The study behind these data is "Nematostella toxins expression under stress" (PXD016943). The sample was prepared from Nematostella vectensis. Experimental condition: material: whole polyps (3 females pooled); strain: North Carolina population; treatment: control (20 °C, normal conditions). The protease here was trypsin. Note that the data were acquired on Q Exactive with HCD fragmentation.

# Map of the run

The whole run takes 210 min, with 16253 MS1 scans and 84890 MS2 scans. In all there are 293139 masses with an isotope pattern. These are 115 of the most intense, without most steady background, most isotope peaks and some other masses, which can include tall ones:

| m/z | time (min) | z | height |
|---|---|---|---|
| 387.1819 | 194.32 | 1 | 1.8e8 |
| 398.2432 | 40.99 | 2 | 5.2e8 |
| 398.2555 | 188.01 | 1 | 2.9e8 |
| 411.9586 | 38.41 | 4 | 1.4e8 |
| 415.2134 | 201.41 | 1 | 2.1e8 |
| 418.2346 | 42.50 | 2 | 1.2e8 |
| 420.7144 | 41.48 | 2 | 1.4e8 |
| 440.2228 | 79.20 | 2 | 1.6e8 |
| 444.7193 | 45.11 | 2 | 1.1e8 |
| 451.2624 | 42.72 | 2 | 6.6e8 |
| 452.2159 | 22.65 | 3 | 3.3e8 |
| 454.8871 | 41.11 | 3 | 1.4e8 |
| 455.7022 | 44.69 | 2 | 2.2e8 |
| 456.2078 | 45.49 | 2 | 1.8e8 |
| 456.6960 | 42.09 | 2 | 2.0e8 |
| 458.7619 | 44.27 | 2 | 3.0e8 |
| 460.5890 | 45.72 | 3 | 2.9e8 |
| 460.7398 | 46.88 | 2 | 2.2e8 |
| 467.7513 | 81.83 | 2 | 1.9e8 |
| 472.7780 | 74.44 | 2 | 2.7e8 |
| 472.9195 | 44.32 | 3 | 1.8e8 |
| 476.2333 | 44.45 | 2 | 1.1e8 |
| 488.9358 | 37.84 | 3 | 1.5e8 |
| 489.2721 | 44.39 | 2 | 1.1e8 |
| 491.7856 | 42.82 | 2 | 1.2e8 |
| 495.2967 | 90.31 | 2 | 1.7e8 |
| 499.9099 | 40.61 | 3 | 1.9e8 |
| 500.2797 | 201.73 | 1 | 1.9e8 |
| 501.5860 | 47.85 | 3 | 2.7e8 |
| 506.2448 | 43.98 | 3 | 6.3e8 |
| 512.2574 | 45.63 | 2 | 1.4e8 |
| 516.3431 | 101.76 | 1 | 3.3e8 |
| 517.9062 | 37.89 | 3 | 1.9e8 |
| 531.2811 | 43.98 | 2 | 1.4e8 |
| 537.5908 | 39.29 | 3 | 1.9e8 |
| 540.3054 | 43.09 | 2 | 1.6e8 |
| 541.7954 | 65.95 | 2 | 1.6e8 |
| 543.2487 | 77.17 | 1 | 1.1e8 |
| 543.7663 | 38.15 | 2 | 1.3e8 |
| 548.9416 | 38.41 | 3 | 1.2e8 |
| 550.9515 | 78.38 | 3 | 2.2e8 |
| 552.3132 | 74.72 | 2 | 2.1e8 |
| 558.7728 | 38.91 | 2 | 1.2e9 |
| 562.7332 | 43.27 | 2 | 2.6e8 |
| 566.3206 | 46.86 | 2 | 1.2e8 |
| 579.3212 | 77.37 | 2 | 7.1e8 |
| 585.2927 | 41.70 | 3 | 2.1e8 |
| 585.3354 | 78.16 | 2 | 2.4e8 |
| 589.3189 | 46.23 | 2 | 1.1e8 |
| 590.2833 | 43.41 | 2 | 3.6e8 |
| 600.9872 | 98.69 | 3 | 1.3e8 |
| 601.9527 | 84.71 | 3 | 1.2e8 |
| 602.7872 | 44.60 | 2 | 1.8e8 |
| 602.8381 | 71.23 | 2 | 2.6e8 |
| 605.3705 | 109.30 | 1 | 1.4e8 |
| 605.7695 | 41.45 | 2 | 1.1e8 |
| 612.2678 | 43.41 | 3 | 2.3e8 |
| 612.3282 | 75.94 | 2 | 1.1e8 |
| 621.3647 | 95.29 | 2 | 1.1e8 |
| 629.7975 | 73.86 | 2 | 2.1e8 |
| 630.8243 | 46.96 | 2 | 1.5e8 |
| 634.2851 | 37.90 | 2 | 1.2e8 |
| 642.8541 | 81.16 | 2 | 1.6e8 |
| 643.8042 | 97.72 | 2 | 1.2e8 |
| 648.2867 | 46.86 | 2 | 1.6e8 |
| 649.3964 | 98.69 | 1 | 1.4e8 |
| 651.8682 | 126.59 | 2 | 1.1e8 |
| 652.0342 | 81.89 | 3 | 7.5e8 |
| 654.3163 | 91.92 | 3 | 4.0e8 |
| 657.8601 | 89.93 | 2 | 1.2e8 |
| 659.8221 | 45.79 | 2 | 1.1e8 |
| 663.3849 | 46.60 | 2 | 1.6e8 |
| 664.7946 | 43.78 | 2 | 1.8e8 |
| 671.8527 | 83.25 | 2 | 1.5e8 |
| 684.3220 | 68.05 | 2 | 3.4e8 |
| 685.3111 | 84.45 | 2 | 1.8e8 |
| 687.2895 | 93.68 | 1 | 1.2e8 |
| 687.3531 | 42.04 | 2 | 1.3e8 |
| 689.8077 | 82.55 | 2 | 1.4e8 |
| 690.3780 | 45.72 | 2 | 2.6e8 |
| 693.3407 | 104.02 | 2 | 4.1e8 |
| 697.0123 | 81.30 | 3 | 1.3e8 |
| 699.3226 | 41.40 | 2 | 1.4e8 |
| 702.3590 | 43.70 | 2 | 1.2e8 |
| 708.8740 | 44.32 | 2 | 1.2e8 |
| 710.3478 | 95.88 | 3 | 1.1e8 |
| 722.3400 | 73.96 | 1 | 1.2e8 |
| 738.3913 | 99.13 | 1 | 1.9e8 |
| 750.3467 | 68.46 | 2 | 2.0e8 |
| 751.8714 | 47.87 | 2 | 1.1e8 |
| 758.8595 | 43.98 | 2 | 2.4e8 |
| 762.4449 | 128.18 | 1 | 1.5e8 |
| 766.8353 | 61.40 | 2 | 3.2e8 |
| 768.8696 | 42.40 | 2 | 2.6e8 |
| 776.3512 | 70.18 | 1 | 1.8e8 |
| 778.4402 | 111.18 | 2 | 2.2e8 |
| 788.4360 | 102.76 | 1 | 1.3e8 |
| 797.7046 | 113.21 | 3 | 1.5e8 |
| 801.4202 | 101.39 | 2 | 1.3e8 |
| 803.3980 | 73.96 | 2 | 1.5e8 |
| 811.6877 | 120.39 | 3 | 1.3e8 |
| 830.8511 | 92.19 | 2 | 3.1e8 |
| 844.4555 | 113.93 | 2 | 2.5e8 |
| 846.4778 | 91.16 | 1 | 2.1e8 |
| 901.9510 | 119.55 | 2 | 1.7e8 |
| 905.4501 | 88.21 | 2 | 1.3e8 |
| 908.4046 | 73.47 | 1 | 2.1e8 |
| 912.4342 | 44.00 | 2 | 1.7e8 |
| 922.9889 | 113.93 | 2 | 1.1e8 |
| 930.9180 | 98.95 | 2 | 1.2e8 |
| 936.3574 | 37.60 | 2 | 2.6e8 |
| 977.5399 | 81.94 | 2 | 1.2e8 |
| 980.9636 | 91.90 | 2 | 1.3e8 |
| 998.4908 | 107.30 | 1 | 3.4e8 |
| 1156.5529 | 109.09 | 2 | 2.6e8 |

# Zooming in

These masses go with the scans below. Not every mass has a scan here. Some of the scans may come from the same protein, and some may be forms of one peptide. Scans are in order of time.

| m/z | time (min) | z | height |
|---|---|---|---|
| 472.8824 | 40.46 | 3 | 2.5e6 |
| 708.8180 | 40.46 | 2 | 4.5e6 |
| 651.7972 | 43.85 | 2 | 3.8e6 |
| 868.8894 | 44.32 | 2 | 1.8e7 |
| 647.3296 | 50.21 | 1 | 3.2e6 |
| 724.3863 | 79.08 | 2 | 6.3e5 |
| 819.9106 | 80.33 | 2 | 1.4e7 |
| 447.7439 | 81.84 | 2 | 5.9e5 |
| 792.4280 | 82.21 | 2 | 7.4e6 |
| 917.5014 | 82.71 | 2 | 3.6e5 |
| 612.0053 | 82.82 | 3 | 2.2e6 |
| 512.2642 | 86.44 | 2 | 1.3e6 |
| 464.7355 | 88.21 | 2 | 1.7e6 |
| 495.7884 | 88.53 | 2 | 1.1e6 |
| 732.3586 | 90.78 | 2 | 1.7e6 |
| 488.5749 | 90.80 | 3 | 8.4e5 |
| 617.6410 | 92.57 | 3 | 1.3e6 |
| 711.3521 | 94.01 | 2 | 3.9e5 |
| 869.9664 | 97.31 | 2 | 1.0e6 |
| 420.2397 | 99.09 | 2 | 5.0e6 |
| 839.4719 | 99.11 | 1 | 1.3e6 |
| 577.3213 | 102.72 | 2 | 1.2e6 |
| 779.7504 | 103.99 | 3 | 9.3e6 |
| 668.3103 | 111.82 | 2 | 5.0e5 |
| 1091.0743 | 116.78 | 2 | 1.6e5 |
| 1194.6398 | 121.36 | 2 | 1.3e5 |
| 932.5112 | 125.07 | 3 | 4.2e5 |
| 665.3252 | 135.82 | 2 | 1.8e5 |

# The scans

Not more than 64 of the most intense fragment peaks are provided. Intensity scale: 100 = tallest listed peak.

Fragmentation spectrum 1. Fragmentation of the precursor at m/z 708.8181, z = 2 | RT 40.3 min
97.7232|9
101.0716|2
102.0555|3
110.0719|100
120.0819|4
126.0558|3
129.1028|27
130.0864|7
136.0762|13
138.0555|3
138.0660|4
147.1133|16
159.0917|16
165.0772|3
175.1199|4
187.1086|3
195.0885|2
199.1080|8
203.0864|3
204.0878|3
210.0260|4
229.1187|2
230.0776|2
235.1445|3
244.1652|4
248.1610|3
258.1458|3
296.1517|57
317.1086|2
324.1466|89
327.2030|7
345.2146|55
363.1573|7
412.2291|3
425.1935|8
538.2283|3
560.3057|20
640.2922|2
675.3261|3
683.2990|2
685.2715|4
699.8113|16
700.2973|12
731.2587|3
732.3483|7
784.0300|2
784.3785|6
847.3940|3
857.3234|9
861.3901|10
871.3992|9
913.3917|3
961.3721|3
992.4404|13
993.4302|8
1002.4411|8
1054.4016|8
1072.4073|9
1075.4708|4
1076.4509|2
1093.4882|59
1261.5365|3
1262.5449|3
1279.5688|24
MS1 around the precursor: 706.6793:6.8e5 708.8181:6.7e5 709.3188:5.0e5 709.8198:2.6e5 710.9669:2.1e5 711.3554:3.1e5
Possible identities:
#1 HWTMEGDSQPTK (high)
Peak annotations: {"110.0719": "immonium H", "324.1466": "b2", "1093.4882": "y10", "296.1517": "a2", "345.2146": "y3", "129.1028": "y1-H2O", "1279.5688": "y11", "560.3057": "y5", "159.0917": "immonium W", "147.1133": "y1", "699.8113": "precursor-H2O^2", "992.4404": "y9", "700.2973": "precursor-NH3^2", "861.3901": "y8", "1072.4073": "b9", "857.3234": "b7", "199.1080": "int PT", "1054.4016": "b9-H2O", "425.1935": "b3", "130.0864": "y1-NH3", "327.2030": "y3-H2O", "732.3483": "y7", "1075.4708": "y10-H2O", "685.2715": "b5", "248.1610": "y2", "1262.5449": "y11-NH3", "102.0555": "immonium E", "675.3261": "y6", "1261.5365": "y11-H2O", "538.2283": "b4-H2O", "640.2922": "y11^2", "101.0716": "immonium Q", "1076.4509": "y10-NH3"}

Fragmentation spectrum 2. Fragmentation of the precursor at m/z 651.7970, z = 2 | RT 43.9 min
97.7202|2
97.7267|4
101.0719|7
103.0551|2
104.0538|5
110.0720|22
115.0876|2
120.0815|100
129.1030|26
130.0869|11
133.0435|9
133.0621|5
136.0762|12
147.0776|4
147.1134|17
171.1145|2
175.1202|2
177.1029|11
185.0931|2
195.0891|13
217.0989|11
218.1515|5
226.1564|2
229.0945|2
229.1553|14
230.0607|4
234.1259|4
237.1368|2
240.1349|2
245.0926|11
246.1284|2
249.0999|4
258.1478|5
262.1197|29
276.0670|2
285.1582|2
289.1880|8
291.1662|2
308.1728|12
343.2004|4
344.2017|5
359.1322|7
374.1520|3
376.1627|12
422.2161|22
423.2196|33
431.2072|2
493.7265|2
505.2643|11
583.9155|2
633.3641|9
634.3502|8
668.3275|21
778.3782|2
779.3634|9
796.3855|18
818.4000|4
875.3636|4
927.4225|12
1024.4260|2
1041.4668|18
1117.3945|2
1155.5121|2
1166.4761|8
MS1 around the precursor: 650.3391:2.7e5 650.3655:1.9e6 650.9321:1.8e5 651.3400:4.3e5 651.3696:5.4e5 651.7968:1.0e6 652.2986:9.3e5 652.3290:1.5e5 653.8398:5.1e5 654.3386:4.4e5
Possible identities:
#1 FNNMQYSEAAK (high)
Peak annotations: {"120.0815": "immonium F", "262.1197": "b2", "129.1030": "y1-H2O", "668.3275": "y6", "1041.4668": "y9", "796.3855": "y7", "147.1134": "y1", "376.1627": "b3", "136.0762": "immonium Y", "927.4225": "y8", "505.2643": "y5", "245.0926": "b2-NH3", "130.0869": "y1-NH3", "779.3634": "y7-NH3", "289.1880": "y3", "101.0719": "immonium Q", "359.1322": "b3-NH3", "218.1515": "y2", "104.0538": "immonium M", "234.1259": "a2", "374.1520": "int NMQ", "229.0945": "int NN", "1155.5121": "y10", "778.3782": "y7-H2O"}

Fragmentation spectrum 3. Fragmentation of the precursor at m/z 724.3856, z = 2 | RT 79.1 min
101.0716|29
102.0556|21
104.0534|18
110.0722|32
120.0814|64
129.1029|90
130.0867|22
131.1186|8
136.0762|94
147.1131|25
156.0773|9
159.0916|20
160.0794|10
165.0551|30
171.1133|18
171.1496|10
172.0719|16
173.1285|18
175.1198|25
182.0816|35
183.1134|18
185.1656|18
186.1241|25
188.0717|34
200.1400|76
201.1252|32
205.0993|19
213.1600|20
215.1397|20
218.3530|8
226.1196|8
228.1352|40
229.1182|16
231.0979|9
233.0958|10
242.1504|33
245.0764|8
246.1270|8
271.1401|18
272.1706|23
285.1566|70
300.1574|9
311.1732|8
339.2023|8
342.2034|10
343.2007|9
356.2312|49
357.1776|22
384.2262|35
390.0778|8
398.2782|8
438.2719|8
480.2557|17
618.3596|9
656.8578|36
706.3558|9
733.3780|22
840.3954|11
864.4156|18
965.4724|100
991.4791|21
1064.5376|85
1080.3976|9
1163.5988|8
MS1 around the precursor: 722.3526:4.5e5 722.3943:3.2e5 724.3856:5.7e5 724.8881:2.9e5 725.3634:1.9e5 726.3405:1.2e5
Possible identities:
#1 LGNVVTMDQTITR (high)
Peak annotations: {"965.4724": "y8", "1064.5376": "y9", "285.1566": "b3", "356.2312": "a4", "384.2262": "b4", "101.0716": "immonium Q", "175.1198": "y1", "733.3780": "y6", "864.4156": "y7", "171.1133": "b2", "271.1401": "int GNV", "104.0534": "immonium M", "618.3596": "y5", "343.2007": "int QTI", "1163.5988": "y10"}

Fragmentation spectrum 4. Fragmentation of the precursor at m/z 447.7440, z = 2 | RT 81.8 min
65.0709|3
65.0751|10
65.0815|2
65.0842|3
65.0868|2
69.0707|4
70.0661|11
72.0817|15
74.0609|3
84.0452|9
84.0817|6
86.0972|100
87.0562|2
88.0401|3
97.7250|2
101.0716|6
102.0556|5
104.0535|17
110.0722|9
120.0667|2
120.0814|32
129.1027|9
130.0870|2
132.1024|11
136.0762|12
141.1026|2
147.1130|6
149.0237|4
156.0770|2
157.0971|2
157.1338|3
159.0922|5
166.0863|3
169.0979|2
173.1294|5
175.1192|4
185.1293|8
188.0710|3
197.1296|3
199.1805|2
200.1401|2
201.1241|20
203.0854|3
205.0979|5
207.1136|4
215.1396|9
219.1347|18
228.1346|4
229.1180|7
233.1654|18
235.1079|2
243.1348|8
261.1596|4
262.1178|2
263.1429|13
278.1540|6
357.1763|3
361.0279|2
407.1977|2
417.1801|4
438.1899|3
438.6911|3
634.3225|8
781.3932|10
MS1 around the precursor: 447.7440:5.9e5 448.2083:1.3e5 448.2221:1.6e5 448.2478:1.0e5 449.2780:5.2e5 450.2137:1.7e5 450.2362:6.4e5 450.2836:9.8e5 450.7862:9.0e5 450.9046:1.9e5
Possible identities:
#1 IFNIEMK (medium)
Peak annotations: {"86.0972": "immonium L/I", "120.0814": "immonium F", "233.1654": "a2", "104.0535": "immonium M", "781.3932": "y6", "129.1027": "y1-H2O", "84.0452": "immonium E-H2O", "215.1396": "int IE-CO", "243.1348": "int IE", "634.3225": "y5", "147.1130": "y1", "84.0817": "immonium K-NH3", "278.1540": "y2", "102.0556": "immonium E", "261.1596": "b2", "228.1346": "int NI", "357.1763": "int NIE", "130.0870": "y1-NH3", "87.0562": "immonium N", "200.1401": "int NI-CO", "262.1178": "int FN", "407.1977": "y3"}

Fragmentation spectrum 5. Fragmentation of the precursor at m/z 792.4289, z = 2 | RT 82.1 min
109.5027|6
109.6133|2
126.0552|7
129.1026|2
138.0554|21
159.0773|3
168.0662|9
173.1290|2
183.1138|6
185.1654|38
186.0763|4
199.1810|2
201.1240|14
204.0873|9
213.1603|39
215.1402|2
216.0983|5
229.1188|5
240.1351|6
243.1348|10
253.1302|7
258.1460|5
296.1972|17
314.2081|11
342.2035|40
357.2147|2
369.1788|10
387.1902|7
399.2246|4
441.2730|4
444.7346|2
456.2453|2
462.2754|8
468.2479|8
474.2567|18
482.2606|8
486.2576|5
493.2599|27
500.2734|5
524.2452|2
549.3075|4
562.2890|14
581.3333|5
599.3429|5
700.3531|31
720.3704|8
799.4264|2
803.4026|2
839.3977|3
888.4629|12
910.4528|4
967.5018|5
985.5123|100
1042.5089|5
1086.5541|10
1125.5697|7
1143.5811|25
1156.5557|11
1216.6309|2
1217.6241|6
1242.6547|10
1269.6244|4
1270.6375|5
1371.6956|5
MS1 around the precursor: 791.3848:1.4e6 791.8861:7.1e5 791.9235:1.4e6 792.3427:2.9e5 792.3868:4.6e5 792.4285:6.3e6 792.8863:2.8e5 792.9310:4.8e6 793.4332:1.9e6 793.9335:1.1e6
Possible identities:
#1 VIEVGTPPAGNSPFAK (high)
Peak annotations: {"985.5123": "y10", "342.2035": "b3", "213.1603": "b2", "185.1654": "a2", "493.2599": "y10^2", "1143.5811": "y12", "201.1240": "y2-NH3", "888.4629": "y9", "314.2081": "a3", "1242.6547": "y13", "243.1348": "int IE", "1086.5541": "y11", "720.3704": "y7", "462.2754": "y4", "1125.5697": "y12-H2O", "387.1902": "int EVGT", "240.1351": "int VGT-H2O", "581.3333": "b6-H2O", "967.5018": "y10-H2O", "599.3429": "b6", "1371.6956": "y14", "229.1188": "int EV", "258.1460": "int VGT", "549.3075": "y5", "399.2246": "int IEVG", "441.2730": "b4", "159.0773": "int GT", "444.7346": "y9^2", "129.1026": "y1-H2O", "524.2452": "int PPAGNS", "215.1402": "int IE-CO"}

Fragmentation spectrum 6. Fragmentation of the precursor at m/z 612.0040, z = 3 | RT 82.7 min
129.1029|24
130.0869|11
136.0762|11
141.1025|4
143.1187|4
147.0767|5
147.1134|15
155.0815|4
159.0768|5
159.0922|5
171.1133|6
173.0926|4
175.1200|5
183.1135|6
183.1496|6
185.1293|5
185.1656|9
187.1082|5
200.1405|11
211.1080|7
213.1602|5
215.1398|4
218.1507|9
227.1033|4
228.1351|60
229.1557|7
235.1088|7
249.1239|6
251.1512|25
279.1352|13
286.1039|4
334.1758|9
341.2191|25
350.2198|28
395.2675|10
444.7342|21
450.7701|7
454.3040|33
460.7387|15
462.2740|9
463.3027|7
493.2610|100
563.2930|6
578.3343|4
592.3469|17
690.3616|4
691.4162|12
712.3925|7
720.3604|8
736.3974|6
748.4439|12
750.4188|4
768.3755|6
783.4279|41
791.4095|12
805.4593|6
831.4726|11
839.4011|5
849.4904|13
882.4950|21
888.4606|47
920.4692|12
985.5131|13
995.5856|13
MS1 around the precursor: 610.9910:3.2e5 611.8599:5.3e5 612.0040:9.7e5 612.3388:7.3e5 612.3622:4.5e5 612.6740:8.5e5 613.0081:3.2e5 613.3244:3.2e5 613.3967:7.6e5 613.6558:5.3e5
Compared with scan 5, the neutral mass is about 250.15 Da heavier. Recurring here: scan 5's y4, y9, y9^2, y10 and y10^2. Shifted by that mass: scan 5's b2 to 463.3027 (b4 here), b3 to 592.3469 (b5 here), b4 to 691.4162 (b6 here), b6 to 849.4904 (b8 here).
Possible identities:
#1 LHVIEVGTPPAGNSPFAK (high)
Peak annotations: {"493.2610": "y10^2", "888.4606": "y9", "783.4279": "y16-H2O^2", "350.2198": "b3", "251.1512": "b2", "129.1029": "y1-H2O", "444.7342": "y9^2", "592.3469": "b5", "147.1134": "y1", "849.4904": "b8", "985.5131": "y10", "791.4095": "y8", "748.4439": "b7", "691.4162": "b6", "831.4726": "b8-H2O", "200.1405": "y2-H2O", "130.0869": "y1-NH3", "462.2740": "y4", "185.1656": "int VI-CO", "218.1507": "y2", "463.3027": "b4", "563.2930": "y12-H2O^2", "183.1135": "y3^2", "213.1602": "int VI", "159.0768": "int GT"}

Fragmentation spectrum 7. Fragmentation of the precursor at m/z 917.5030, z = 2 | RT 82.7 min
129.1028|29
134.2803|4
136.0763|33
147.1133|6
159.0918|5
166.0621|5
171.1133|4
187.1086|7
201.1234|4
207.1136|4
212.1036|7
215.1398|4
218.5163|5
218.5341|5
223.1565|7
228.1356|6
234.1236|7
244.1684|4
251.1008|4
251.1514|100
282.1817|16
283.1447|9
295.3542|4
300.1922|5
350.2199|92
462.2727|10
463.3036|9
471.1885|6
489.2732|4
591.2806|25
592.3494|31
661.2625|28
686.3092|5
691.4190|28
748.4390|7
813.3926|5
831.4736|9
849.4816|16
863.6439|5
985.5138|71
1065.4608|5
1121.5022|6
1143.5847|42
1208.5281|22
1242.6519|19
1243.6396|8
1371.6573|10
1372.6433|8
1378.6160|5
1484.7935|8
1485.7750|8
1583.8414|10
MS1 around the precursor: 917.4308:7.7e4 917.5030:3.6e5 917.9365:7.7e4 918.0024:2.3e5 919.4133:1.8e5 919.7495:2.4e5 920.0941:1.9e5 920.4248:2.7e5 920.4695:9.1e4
The same neutral mass as scan 6, at another charge and at about the same time. Shared peaks include that scan's b4, b5, b6, b7, b8, y1, y4 and y10.
Possible identities:
#1 LHVIEVGTPPAGNSPFAK (high)
Peak annotations: {"251.1514": "b2", "350.2199": "b3", "985.5138": "y10", "1143.5847": "y12", "592.3494": "b5", "129.1028": "y1-H2O", "691.4190": "b6", "1242.6519": "y13", "849.4816": "b8", "462.2727": "y4", "1583.8414": "y16", "831.4736": "b8-H2O", "463.3036": "b4", "748.4390": "b7", "223.1565": "a2", "147.1133": "y1", "201.1234": "y2-NH3"}

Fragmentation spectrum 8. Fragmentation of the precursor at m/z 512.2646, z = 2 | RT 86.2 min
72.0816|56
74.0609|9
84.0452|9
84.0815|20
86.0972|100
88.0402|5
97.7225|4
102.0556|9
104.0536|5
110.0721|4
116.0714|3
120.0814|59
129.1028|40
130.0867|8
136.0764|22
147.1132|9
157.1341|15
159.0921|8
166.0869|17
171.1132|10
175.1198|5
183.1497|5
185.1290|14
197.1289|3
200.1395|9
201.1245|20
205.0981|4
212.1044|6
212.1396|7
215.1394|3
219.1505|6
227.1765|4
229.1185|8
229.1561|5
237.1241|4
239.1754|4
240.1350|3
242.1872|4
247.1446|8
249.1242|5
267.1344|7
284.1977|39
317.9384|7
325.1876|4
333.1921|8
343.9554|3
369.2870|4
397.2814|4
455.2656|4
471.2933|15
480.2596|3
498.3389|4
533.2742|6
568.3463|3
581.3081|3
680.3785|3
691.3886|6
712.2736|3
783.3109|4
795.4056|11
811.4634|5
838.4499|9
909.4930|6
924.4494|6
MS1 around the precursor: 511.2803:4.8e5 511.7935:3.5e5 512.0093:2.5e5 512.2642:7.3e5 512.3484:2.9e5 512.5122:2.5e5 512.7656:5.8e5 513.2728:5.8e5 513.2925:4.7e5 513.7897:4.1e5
Possible identities:
#1 VEDVTFWK (fairly high)
Peak annotations: {"120.0814": "immonium F", "72.0816": "immonium V", "129.1028": "y1-H2O", "84.0815": "immonium K-NH3", "201.1245": "a2", "795.4056": "y6", "102.0556": "immonium E", "74.0609": "immonium T", "84.0452": "immonium E-H2O", "147.1132": "y1", "229.1185": "b2", "159.0921": "immonium W", "130.0867": "y1-NH3", "333.1921": "y2", "924.4494": "y7", "88.0402": "immonium D", "480.2596": "y3", "581.3081": "y4", "680.3785": "y5"}

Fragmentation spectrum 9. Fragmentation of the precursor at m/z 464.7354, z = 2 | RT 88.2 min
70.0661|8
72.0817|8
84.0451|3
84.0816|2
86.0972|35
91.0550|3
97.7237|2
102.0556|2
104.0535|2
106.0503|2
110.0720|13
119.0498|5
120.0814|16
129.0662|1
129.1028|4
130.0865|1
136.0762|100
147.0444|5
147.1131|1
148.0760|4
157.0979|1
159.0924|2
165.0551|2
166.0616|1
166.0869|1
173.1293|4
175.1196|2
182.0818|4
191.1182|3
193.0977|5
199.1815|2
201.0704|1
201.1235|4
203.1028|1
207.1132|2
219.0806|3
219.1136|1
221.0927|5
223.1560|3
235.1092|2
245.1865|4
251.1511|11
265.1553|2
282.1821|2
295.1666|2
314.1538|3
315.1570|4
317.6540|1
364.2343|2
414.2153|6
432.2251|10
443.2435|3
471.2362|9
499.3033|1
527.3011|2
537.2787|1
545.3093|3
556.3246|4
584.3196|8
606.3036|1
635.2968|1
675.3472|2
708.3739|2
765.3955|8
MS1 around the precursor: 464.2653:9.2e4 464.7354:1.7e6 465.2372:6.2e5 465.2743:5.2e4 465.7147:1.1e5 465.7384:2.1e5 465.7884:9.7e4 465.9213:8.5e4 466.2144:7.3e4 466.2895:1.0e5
Possible identities:
#1 YGYIHLY (fairly high)
Peak annotations: {"136.0762": "immonium Y", "86.0972": "immonium L/I", "110.0720": "immonium H", "251.1511": "int IH", "432.2251": "y3", "471.2362": "int GYIH", "765.3955": "y6", "414.2153": "y3-H2O", "221.0927": "b2", "193.0977": "a2", "182.0818": "y1", "545.3093": "y4", "223.1560": "int IH-CO", "364.2343": "int IHL", "527.3011": "y4-H2O", "708.3739": "y5", "295.1666": "y2", "317.6540": "b5^2"}

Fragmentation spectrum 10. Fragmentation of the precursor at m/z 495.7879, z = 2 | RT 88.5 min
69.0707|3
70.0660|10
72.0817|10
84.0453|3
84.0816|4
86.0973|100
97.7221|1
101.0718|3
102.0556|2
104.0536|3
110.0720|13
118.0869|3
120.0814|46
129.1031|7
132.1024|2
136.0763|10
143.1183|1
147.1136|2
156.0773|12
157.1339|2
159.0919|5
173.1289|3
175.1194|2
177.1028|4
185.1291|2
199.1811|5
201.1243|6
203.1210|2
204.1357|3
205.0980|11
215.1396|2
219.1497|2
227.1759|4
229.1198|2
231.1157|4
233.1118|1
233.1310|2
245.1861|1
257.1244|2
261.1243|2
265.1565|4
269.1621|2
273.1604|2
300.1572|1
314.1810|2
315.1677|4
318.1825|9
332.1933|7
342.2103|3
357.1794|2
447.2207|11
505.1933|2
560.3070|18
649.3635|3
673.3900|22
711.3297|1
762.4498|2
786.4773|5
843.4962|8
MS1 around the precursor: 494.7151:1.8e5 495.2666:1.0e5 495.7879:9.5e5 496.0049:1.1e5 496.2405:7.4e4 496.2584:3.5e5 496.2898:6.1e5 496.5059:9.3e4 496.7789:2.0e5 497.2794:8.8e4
Possible identities:
#1 FGILLDQGK (high)
Peak annotations: {"86.0973": "immonium L/I", "120.0814": "immonium F", "673.3900": "y6", "560.3070": "y5", "205.0980": "b2", "447.2207": "y4", "318.1825": "b3", "843.4962": "y8", "332.1933": "y3", "129.1031": "y1-H2O", "201.1243": "int LD-CO", "199.1811": "int IL-CO", "786.4773": "y7", "227.1759": "int IL", "177.1028": "a2", "84.0816": "immonium K-NH3", "315.1677": "y3-NH3", "204.1357": "y2", "84.0453": "immonium Q-NH3", "101.0718": "immonium Q", "147.1136": "y1", "229.1198": "int LD", "357.1794": "int LDQ", "314.1810": "y3-H2O"}

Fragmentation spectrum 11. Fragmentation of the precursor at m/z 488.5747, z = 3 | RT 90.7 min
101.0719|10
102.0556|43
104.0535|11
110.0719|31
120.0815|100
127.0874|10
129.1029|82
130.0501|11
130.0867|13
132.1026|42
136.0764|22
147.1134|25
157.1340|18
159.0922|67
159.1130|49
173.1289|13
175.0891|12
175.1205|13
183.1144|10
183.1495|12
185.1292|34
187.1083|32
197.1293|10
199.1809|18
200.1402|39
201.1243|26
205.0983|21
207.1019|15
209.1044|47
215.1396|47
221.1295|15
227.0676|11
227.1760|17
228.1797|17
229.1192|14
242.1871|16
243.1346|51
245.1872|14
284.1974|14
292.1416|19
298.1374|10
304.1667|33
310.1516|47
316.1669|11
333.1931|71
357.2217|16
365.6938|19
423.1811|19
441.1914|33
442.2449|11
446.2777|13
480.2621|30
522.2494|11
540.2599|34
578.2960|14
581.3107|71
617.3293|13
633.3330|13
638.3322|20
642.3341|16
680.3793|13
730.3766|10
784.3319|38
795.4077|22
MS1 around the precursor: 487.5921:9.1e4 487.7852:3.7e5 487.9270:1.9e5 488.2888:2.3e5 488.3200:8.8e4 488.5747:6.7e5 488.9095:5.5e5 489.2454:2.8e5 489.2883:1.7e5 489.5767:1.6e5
Against scan 8, this peptide measures about 440.19 Da heavier. Recurring here: that scan's y1, y2, y3, y4, y5 and y6.
Possible identities:
#1 AHTMVEDVTFWK (high)
Peak annotations: {"120.0815": "immonium F", "129.1029": "y1-H2O", "581.3107": "y4", "333.1931": "y2", "159.0922": "immonium W", "209.1044": "b2", "310.1516": "b3", "102.0556": "immonium E", "784.3319": "b7", "540.2599": "b5", "441.1914": "b4", "110.0719": "immonium H", "480.2621": "y3", "201.1243": "int VT", "147.1134": "y1", "795.4077": "y6", "423.1811": "b4-H2O", "292.1416": "b3-H2O", "229.1192": "int VE", "173.1289": "int VT-CO", "130.0867": "y1-NH3", "680.3793": "y5", "522.2494": "b5-H2O", "316.1669": "y2-NH3", "104.0535": "immonium M", "183.1144": "int VT-H2O"}

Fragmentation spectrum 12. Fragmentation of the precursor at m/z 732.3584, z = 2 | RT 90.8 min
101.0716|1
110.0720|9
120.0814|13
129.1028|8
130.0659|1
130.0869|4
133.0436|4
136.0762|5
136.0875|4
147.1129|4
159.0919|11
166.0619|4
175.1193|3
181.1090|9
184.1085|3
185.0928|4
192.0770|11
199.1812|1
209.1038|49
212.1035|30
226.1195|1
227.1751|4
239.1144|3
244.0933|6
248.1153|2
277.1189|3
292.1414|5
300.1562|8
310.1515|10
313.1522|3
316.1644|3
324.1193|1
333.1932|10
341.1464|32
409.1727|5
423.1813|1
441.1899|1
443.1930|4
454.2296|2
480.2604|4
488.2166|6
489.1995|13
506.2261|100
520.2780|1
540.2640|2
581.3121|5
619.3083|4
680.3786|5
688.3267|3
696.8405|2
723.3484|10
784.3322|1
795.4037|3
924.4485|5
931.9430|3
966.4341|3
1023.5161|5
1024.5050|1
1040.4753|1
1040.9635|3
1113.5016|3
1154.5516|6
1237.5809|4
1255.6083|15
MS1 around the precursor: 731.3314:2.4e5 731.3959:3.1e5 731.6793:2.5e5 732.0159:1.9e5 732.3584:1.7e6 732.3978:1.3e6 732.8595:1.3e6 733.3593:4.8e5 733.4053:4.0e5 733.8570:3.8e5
Same neutral mass as scan 11, at another charge and at about the same time. Shared peaks include that scan's b5, b7, y1, y2, y3, y4, y5 and y6.
Possible identities:
#1 AHTMVEDVTFWK (high)
Peak annotations: {"209.1038": "b2", "1255.6083": "y10", "120.0814": "immonium F", "159.0919": "immonium W", "333.1932": "y2", "723.3484": "precursor-H2O^2", "310.1515": "b3", "110.0720": "immonium H", "181.1090": "a2", "129.1028": "y1-H2O", "1154.5516": "y9", "924.4485": "y7", "1023.5161": "y8", "581.3121": "y4", "292.1414": "b3-H2O", "680.3786": "y5", "147.1129": "y1", "130.0869": "y1-NH3", "619.3083": "y10-H2O^2", "480.2604": "y3", "1237.5809": "y10-H2O", "316.1644": "y2-NH3", "966.4341": "b9-H2O", "688.3267": "y11-NH3^2", "1113.5016": "b10-H2O", "795.4037": "y6", "239.1144": "int HT", "540.2640": "b5", "696.8405": "y11^2", "784.3322": "b7", "441.1899": "b4", "423.1813": "b4-H2O"}

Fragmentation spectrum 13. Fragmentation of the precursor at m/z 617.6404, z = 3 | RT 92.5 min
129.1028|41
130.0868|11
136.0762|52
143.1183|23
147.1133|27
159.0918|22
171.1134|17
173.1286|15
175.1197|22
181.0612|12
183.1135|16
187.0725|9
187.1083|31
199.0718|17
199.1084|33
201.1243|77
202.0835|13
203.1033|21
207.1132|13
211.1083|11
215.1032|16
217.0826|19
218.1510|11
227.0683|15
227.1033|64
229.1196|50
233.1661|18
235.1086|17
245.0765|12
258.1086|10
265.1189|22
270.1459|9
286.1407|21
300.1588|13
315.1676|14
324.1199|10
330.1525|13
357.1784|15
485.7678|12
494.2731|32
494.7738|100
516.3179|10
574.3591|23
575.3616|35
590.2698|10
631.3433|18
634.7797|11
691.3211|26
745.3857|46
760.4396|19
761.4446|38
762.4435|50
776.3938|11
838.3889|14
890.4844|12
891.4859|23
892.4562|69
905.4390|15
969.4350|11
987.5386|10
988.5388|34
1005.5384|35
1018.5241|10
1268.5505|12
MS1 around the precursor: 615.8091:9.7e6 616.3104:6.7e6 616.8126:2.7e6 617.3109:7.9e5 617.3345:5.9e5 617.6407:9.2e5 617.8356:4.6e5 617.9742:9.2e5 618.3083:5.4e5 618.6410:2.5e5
Possible identities:
#1 VADAILGNQMFTHYDR (high)
Peak annotations: {"136.0762": "immonium Y", "691.3211": "y5", "143.1183": "a2", "175.1197": "y1", "286.1407": "b3", "171.1134": "b2", "357.1784": "b4", "838.3889": "y6", "1268.5505": "y10", "969.4350": "y7", "634.7797": "y10^2", "590.2698": "y4"}

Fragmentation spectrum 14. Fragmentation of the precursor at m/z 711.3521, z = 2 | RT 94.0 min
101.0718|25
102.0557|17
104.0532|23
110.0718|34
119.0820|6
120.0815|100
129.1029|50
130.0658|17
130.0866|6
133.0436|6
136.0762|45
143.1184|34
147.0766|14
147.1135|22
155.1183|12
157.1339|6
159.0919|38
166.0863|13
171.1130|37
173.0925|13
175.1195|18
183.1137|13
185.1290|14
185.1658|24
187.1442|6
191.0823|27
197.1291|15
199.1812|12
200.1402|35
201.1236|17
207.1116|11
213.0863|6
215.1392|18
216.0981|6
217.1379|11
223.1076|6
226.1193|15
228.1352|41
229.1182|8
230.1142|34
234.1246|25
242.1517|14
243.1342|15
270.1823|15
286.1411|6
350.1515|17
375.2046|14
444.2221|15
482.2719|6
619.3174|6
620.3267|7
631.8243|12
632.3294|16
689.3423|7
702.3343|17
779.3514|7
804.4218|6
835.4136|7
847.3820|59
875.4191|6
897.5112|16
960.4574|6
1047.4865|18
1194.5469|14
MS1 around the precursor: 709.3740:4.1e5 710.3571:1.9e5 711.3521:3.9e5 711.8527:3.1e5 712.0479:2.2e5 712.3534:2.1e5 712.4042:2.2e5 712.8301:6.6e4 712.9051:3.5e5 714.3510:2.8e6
Possible identities:
#1 NLFSIPEESETR (fairly high)
Peak annotations: {"120.0815": "immonium F", "847.3820": "y7", "228.1352": "b2", "200.1402": "a2", "1047.4865": "y9", "175.1195": "y1", "102.0557": "immonium E", "444.2221": "b4-H2O", "375.2046": "b3", "960.4574": "y8"}

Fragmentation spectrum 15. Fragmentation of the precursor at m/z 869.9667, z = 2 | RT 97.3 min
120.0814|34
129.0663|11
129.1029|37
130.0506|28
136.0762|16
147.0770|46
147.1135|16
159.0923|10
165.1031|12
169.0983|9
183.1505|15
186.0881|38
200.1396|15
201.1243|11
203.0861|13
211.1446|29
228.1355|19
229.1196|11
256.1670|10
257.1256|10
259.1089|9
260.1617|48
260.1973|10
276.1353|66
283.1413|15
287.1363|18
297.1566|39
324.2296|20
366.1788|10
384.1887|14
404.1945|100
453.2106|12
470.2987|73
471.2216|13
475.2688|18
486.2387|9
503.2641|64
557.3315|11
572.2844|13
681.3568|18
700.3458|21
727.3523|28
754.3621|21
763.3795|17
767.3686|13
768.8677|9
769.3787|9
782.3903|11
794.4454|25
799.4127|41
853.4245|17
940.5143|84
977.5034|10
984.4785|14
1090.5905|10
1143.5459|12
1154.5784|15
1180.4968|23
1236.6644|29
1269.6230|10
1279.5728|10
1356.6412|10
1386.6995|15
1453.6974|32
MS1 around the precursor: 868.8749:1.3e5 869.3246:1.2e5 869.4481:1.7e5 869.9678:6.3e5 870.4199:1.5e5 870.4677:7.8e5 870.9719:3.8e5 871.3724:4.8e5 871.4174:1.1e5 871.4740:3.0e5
Possible identities:
#1 FQQVPAQPGQTSPLLQ (high)
Peak annotations: {"404.1945": "b3", "940.5143": "y9", "470.2987": "y4", "276.1353": "b2", "503.2641": "b4", "260.1617": "y2", "147.0770": "y1", "799.4127": "b7", "297.1566": "int PAQ", "186.0881": "int GQ", "120.0814": "immonium F", "211.1446": "int PL", "1236.6644": "y12", "130.0506": "y1-NH3", "324.2296": "int PLL", "228.1355": "int QV", "475.2688": "a4", "287.1363": "int GQT", "283.1413": "int QPG", "183.1505": "int PL-CO", "200.1396": "int QV-CO", "384.1887": "int PGQT", "471.2216": "int PGQTS", "557.3315": "y5", "782.3903": "b7-NH3", "129.0663": "y1-H2O", "1269.6230": "b12", "257.1256": "int QQ", "486.2387": "b4-NH3", "259.1089": "b2-NH3", "169.0983": "int PA"}

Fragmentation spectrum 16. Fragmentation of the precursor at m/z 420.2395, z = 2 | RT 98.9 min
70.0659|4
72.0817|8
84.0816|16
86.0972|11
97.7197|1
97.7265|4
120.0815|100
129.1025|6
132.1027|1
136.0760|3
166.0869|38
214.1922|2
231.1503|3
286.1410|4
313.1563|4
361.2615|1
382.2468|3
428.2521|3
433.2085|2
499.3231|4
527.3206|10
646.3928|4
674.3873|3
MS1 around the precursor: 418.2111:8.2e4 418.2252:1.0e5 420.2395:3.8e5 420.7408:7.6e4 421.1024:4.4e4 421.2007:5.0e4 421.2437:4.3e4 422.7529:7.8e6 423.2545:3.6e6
Possible identities:
#1 KAVEVFF (fairly high)
Peak annotations: {"120.0815": "immonium F", "166.0869": "y1", "84.0816": "immonium K-NH3", "527.3206": "b5", "72.0817": "immonium V", "499.3231": "a5", "646.3928": "a6", "313.1563": "y2", "674.3873": "b6", "428.2521": "b4"}

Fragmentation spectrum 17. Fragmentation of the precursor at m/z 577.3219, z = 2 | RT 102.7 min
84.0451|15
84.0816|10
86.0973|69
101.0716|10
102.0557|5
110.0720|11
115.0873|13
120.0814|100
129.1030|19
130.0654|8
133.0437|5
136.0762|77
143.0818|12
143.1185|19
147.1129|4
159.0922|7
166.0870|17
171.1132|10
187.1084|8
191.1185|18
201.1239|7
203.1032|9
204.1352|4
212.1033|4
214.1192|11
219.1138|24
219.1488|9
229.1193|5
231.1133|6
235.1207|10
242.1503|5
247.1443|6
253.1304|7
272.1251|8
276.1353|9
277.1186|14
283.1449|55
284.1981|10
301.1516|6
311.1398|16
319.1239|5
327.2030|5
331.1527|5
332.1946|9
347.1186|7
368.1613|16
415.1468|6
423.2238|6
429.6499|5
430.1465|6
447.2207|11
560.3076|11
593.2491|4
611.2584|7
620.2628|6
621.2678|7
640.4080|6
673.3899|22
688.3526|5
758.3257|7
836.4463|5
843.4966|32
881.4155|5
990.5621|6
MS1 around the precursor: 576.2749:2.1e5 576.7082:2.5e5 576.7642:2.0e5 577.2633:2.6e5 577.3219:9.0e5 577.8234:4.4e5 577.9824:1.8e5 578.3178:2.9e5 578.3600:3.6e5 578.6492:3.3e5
Compared with scan 10, the neutral mass is about 163.07 Da heavier. The peaks in common include that scan's y1, y2, y3, y4, y5, y6 and y8. Moved by the same mass: that scan's b2 to 368.1613 (b3 here).
Possible identities:
#1 YFGILLDQGK (high)
Peak annotations: {"120.0814": "immonium F", "136.0762": "immonium Y", "86.0973": "immonium L/I", "283.1449": "a2", "843.4966": "y8", "673.3899": "y6", "143.1185": "int GI-CO", "129.1030": "y1-H2O", "311.1398": "b2", "368.1613": "b3", "84.0451": "immonium Q-NH3", "447.2207": "y4", "560.3076": "y5", "171.1132": "int GI", "284.1981": "int GIL", "84.0816": "immonium K-NH3", "101.0716": "immonium Q", "332.1946": "y3", "187.1084": "y2-NH3", "201.1239": "int LD-CO", "990.5621": "y9", "229.1193": "int LD", "147.1129": "y1", "204.1352": "y2"}

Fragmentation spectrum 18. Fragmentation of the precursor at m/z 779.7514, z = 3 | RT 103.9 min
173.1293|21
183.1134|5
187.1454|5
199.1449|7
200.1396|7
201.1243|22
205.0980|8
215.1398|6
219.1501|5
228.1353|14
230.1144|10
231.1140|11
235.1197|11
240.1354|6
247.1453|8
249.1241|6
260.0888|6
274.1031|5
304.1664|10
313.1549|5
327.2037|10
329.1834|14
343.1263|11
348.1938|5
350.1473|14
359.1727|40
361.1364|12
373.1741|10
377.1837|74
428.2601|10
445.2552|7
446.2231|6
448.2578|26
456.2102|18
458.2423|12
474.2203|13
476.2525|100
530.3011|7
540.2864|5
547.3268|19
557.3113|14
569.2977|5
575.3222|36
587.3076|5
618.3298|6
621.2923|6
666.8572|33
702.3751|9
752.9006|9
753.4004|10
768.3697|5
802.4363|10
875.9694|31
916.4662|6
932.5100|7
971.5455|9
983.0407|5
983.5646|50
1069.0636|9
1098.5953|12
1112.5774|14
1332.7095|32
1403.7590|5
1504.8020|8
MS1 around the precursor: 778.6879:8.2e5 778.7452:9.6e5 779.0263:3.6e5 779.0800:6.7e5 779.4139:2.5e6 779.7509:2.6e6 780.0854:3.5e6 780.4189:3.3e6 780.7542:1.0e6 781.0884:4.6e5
Possible identities:
#1 ISGDTIFVTAPHDPTGGIIGVNR (high)
Peak annotations: {"983.5646": "y10", "666.8572": "y13^2", "1332.7095": "y13", "875.9694": "y17^2", "201.1243": "b2", "173.1293": "a2", "456.2102": "b5-H2O", "1112.5774": "y22^2", "228.1353": "int GGI", "329.1834": "int TGGI", "350.1473": "int PHD", "474.2203": "b5", "1098.5953": "y11", "361.1364": "int SGDT", "802.4363": "y16^2", "753.4004": "y15^2 iso1", "373.1741": "b4", "702.3751": "y14^2", "752.9006": "y15^2", "1069.0636": "y21^2", "1504.8020": "y15", "932.5100": "y18^2", "445.2552": "y4", "618.3298": "y12^2", "260.0888": "int SGD", "240.1354": "b3-H2O", "587.3076": "b6", "348.1938": "int FVT", "983.0407": "y19^2", "569.2977": "b6-H2O", "1403.7590": "y14", "313.1549": "int PTGG", "274.1031": "int GDT", "183.1134": "b2-H2O"}

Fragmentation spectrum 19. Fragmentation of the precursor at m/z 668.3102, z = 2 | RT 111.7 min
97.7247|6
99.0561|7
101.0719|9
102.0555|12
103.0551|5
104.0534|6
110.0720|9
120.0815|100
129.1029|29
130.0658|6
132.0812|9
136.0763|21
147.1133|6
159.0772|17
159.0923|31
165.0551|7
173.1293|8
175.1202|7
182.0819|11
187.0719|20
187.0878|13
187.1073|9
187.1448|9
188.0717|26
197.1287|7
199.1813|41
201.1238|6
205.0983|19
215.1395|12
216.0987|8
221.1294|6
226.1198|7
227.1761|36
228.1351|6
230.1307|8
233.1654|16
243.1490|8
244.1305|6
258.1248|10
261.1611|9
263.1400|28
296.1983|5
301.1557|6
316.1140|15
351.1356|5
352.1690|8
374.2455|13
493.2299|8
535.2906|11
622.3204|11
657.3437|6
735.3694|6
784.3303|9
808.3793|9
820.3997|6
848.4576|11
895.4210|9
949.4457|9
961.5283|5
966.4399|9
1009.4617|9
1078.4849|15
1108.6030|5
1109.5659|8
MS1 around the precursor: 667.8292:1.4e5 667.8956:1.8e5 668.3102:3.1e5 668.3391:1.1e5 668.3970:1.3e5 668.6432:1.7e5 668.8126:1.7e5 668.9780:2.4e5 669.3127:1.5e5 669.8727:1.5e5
Against scan 12, this peptide measures about 128.10 Da lighter. Recurring here: scan 12's b7. Moved by the same mass: scan 12's y2 to 205.0983 (y1 here), y3 to 352.1690 (y2 here), y8 to 895.4210 (y7 here).
Possible identities:
#1 AHTMVEDVTFW (medium)
Peak annotations: {"120.0815": "immonium F", "159.0923": "immonium W", "205.0983": "y1", "187.0878": "y1-H2O", "102.0555": "immonium E", "784.3303": "b7", "966.4399": "b9-H2O", "110.0720": "immonium H", "895.4210": "y7", "352.1690": "y2", "104.0534": "immonium M"}

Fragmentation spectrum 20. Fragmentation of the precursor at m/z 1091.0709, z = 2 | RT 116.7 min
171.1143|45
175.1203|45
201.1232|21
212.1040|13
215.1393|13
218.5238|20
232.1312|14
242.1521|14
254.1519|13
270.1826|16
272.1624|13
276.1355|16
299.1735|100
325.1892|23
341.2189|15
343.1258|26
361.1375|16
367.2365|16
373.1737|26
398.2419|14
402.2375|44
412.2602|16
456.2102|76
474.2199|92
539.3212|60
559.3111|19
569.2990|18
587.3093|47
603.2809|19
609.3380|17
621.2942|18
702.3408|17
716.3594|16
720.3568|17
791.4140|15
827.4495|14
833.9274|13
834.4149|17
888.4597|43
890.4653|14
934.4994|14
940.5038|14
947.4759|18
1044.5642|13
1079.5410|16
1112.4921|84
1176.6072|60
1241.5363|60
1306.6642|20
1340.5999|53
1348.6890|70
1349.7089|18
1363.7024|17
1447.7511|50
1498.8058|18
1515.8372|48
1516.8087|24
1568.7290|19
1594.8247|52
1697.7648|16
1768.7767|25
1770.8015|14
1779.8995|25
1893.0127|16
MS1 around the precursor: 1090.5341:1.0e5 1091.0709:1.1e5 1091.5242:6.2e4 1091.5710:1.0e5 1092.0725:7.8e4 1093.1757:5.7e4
Relative to scan 18, the neutral mass is about 156.11 Da lighter. Recurring here: scan 18's b2, b4, b5 and b6. Moved by the same mass: that scan's y10 to 827.4495 (y9 here), y13 to 1176.6072 (y12 here), y15 to 1348.6890 (y14 here).
Possible identities:
#1 ISGDTIFVTAPHDPTGGIIGVN (high)
Peak annotations: {"474.2199": "b5", "456.2102": "b5-H2O", "1348.6890": "y14", "539.3212": "int PTGGII", "1176.6072": "y12", "1594.8247": "y16", "1447.7511": "y15", "587.3093": "b6", "402.2375": "y4", "373.1737": "b4", "1779.8995": "b18", "201.1232": "b2", "559.3111": "a6", "569.2990": "b6-H2O", "361.1375": "int SGDT", "1893.0127": "b19", "1079.5410": "y11", "716.3594": "b7-H2O", "270.1826": "int IGV", "341.2189": "int GGII", "232.1312": "y2", "827.4495": "y9", "934.4994": "b9", "890.4653": "b18^2", "254.1519": "int VTA-H2O", "272.1624": "int VTA"}

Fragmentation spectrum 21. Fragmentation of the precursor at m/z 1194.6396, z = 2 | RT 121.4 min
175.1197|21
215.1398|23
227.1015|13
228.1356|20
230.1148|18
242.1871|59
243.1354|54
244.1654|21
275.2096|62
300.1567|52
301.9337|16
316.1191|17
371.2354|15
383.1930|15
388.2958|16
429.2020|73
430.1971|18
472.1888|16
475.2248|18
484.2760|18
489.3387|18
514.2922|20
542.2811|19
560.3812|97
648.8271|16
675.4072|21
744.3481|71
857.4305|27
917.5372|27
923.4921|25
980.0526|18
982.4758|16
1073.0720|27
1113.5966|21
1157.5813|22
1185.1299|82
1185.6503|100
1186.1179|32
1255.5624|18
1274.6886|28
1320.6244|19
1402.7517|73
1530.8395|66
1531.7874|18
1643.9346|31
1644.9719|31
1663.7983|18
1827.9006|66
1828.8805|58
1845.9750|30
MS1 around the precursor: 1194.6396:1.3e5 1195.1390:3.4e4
Possible identities: no peptide assigned

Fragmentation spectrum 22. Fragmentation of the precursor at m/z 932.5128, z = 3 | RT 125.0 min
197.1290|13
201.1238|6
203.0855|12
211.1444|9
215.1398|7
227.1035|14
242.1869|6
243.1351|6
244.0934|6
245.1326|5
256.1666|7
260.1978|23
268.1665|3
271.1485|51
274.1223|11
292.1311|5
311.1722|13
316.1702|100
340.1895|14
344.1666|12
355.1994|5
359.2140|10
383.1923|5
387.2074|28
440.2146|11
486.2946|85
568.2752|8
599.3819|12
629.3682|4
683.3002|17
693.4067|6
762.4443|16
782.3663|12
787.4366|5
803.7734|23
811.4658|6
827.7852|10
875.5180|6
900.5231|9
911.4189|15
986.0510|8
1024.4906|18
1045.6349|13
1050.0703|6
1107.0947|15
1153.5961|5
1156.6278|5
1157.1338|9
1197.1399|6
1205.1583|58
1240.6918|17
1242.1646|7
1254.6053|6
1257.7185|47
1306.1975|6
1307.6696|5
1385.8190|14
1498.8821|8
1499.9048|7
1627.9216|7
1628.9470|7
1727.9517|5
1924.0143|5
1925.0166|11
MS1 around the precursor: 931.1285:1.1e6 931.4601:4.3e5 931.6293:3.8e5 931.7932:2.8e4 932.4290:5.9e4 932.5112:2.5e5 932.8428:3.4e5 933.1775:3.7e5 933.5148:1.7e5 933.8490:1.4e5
Possible identities:
#1 ALMAPVNEQDVEIKPDGLIYLPEIK (high)
Peak annotations: {"316.1702": "b3", "486.2946": "y4", "1205.1583": "y21^2", "1257.7185": "y11", "387.2074": "b4", "260.1978": "y2", "1240.6918": "y22^2", "683.3002": "int PVNEQD", "762.4443": "y6", "1107.0947": "y19^2", "227.1035": "int PE", "1385.8190": "y12", "340.1895": "int LPE", "197.1290": "int PV", "1045.6349": "y9", "311.1722": "int PVN", "203.0855": "int MA", "599.3819": "y5", "440.2146": "int PVNE", "359.2140": "a4", "211.1444": "int LP", "1157.1338": "y20^2 iso1", "1498.8821": "y13", "568.2752": "int PVNEQ", "215.1398": "int EI-CO", "1627.9216": "y14", "693.4067": "y12^2", "1306.1975": "y23^2", "1050.0703": "y18^2", "242.1869": "y2-H2O", "243.1351": "int EI", "244.0934": "int NE", "875.5180": "y7", "245.1326": "int LM", "1156.6278": "y20^2", "383.1923": "int PDGL", "629.3682": "y11^2", "268.1665": "int APV"}

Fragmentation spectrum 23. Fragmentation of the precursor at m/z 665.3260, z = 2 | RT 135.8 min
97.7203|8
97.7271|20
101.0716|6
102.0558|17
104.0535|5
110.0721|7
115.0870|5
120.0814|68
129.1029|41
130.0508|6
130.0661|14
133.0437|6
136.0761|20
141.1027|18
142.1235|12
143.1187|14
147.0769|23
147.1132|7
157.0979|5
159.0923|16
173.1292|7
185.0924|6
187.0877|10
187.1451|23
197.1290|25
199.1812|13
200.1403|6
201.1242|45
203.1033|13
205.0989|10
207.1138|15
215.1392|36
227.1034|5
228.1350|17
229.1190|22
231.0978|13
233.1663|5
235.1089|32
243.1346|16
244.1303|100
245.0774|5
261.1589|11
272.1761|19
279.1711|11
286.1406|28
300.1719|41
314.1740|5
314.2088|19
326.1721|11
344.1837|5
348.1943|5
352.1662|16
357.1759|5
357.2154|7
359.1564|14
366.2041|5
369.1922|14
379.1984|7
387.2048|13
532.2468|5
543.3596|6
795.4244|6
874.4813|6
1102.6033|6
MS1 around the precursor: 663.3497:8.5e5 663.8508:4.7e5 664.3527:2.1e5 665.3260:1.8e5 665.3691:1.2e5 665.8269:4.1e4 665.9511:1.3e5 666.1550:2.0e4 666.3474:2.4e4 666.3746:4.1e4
Possible identities:
#1 DLGVASELWDPQ (low)
Peak annotations: {"244.1303": "y2", "201.1242": "a2", "286.1406": "b3", "147.0769": "y1", "229.1190": "b2", "228.1350": "int GVA", "102.0558": "immonium E", "159.0923": "immonium W", "359.1564": "y3", "130.0508": "y1-NH3", "101.0716": "immonium Q", "227.1034": "y2-NH3"}

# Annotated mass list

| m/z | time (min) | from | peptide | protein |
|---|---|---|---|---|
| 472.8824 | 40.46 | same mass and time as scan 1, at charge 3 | HWTMEGDSQPTK | Clathrin heavy chain (A7RVC0) |
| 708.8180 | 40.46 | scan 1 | HWTMEGDSQPTK | Clathrin heavy chain (A7RVC0) |
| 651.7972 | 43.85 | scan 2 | FNNMQYSEAAK | Clathrin heavy chain (A7RVC0) |
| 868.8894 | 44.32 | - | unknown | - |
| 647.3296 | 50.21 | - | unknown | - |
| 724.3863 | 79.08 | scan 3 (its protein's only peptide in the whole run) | LGNVVTMDQTITR | L-type lectin-like domain-containing protein (A7SS96) (rests on one peptide) |
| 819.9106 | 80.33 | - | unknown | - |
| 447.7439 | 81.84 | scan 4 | IFNIEMK (uncertain) | Clathrin heavy chain (A7RVC0), if the peptide is right |
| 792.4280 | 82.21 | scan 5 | VIEVGTPPAGNSPFAK | Clathrin heavy chain (A7RVC0) |
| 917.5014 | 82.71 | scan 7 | LHVIEVGTPPAGNSPFAK | Clathrin heavy chain (A7RVC0) |
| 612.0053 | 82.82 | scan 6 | LHVIEVGTPPAGNSPFAK | Clathrin heavy chain (A7RVC0) |
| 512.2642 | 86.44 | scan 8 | VEDVTFWK | Clathrin heavy chain (A7RVC0) |
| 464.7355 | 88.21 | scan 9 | YGYIHLY | Clathrin heavy chain (A7RVC0) |
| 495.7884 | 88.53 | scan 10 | FGILLDQGK | Clathrin heavy chain (A7RVC0) |
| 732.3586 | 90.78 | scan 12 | AHTMVEDVTFWK | Clathrin heavy chain (A7RVC0) |
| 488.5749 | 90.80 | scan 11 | AHTMVEDVTFWK | Clathrin heavy chain (A7RVC0) |
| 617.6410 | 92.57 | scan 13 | VADAILGNQMFTHYDR | Clathrin heavy chain (A7RVC0) |
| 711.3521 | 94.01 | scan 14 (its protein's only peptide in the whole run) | NLFSIPEESETR | ubiquitinyl hydrolase 1 (A7RVV5) (rests on one peptide) |
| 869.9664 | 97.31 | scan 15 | FQQVPAQPGQTSPLLQ | Clathrin heavy chain (A7RVC0) |
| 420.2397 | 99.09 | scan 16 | KAVEVFF | Clathrin heavy chain (A7RVC0) |
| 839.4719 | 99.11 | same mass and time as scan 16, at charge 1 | KAVEVFF | Clathrin heavy chain (A7RVC0) |
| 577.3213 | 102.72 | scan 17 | YFGILLDQGK | Clathrin heavy chain (A7RVC0) |
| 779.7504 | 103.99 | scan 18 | ISGDTIFVTAPHDPTGGIIGVNR | Clathrin heavy chain (A7RVC0) |
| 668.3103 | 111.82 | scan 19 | AHTMVEDVTFW (uncertain) | Clathrin heavy chain (A7RVC0), if the peptide is right |
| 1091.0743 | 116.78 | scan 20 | ISGDTIFVTAPHDPTGGIIGVN | Clathrin heavy chain (A7RVC0) |
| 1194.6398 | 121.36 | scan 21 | unknown | - |
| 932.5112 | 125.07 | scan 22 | ALMAPVNEQDVEIKPDGLIYLPEIK | Uncharacterized protein (A7SXZ9) |
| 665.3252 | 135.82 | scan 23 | DLGVASELWDPQ (uncertain) | Uncharacterized protein (A7SXZ9), if the peptide is right |

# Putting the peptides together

- Scans 1, 2, 5, 6, 7, 8, 9, 10, 11, 12, 13, 15, 16, 17, 18 and 20: 14 peptides of Clathrin heavy chain (NEMVEDRAFT_v1g163153, A7RVC0). These scans cover residues 101-112, 129-140, 228-252, 279-285, 298-320, 372-382, 401-426 and 596-611 of its 1677 residues. Scans 4 and 19 may belong here too.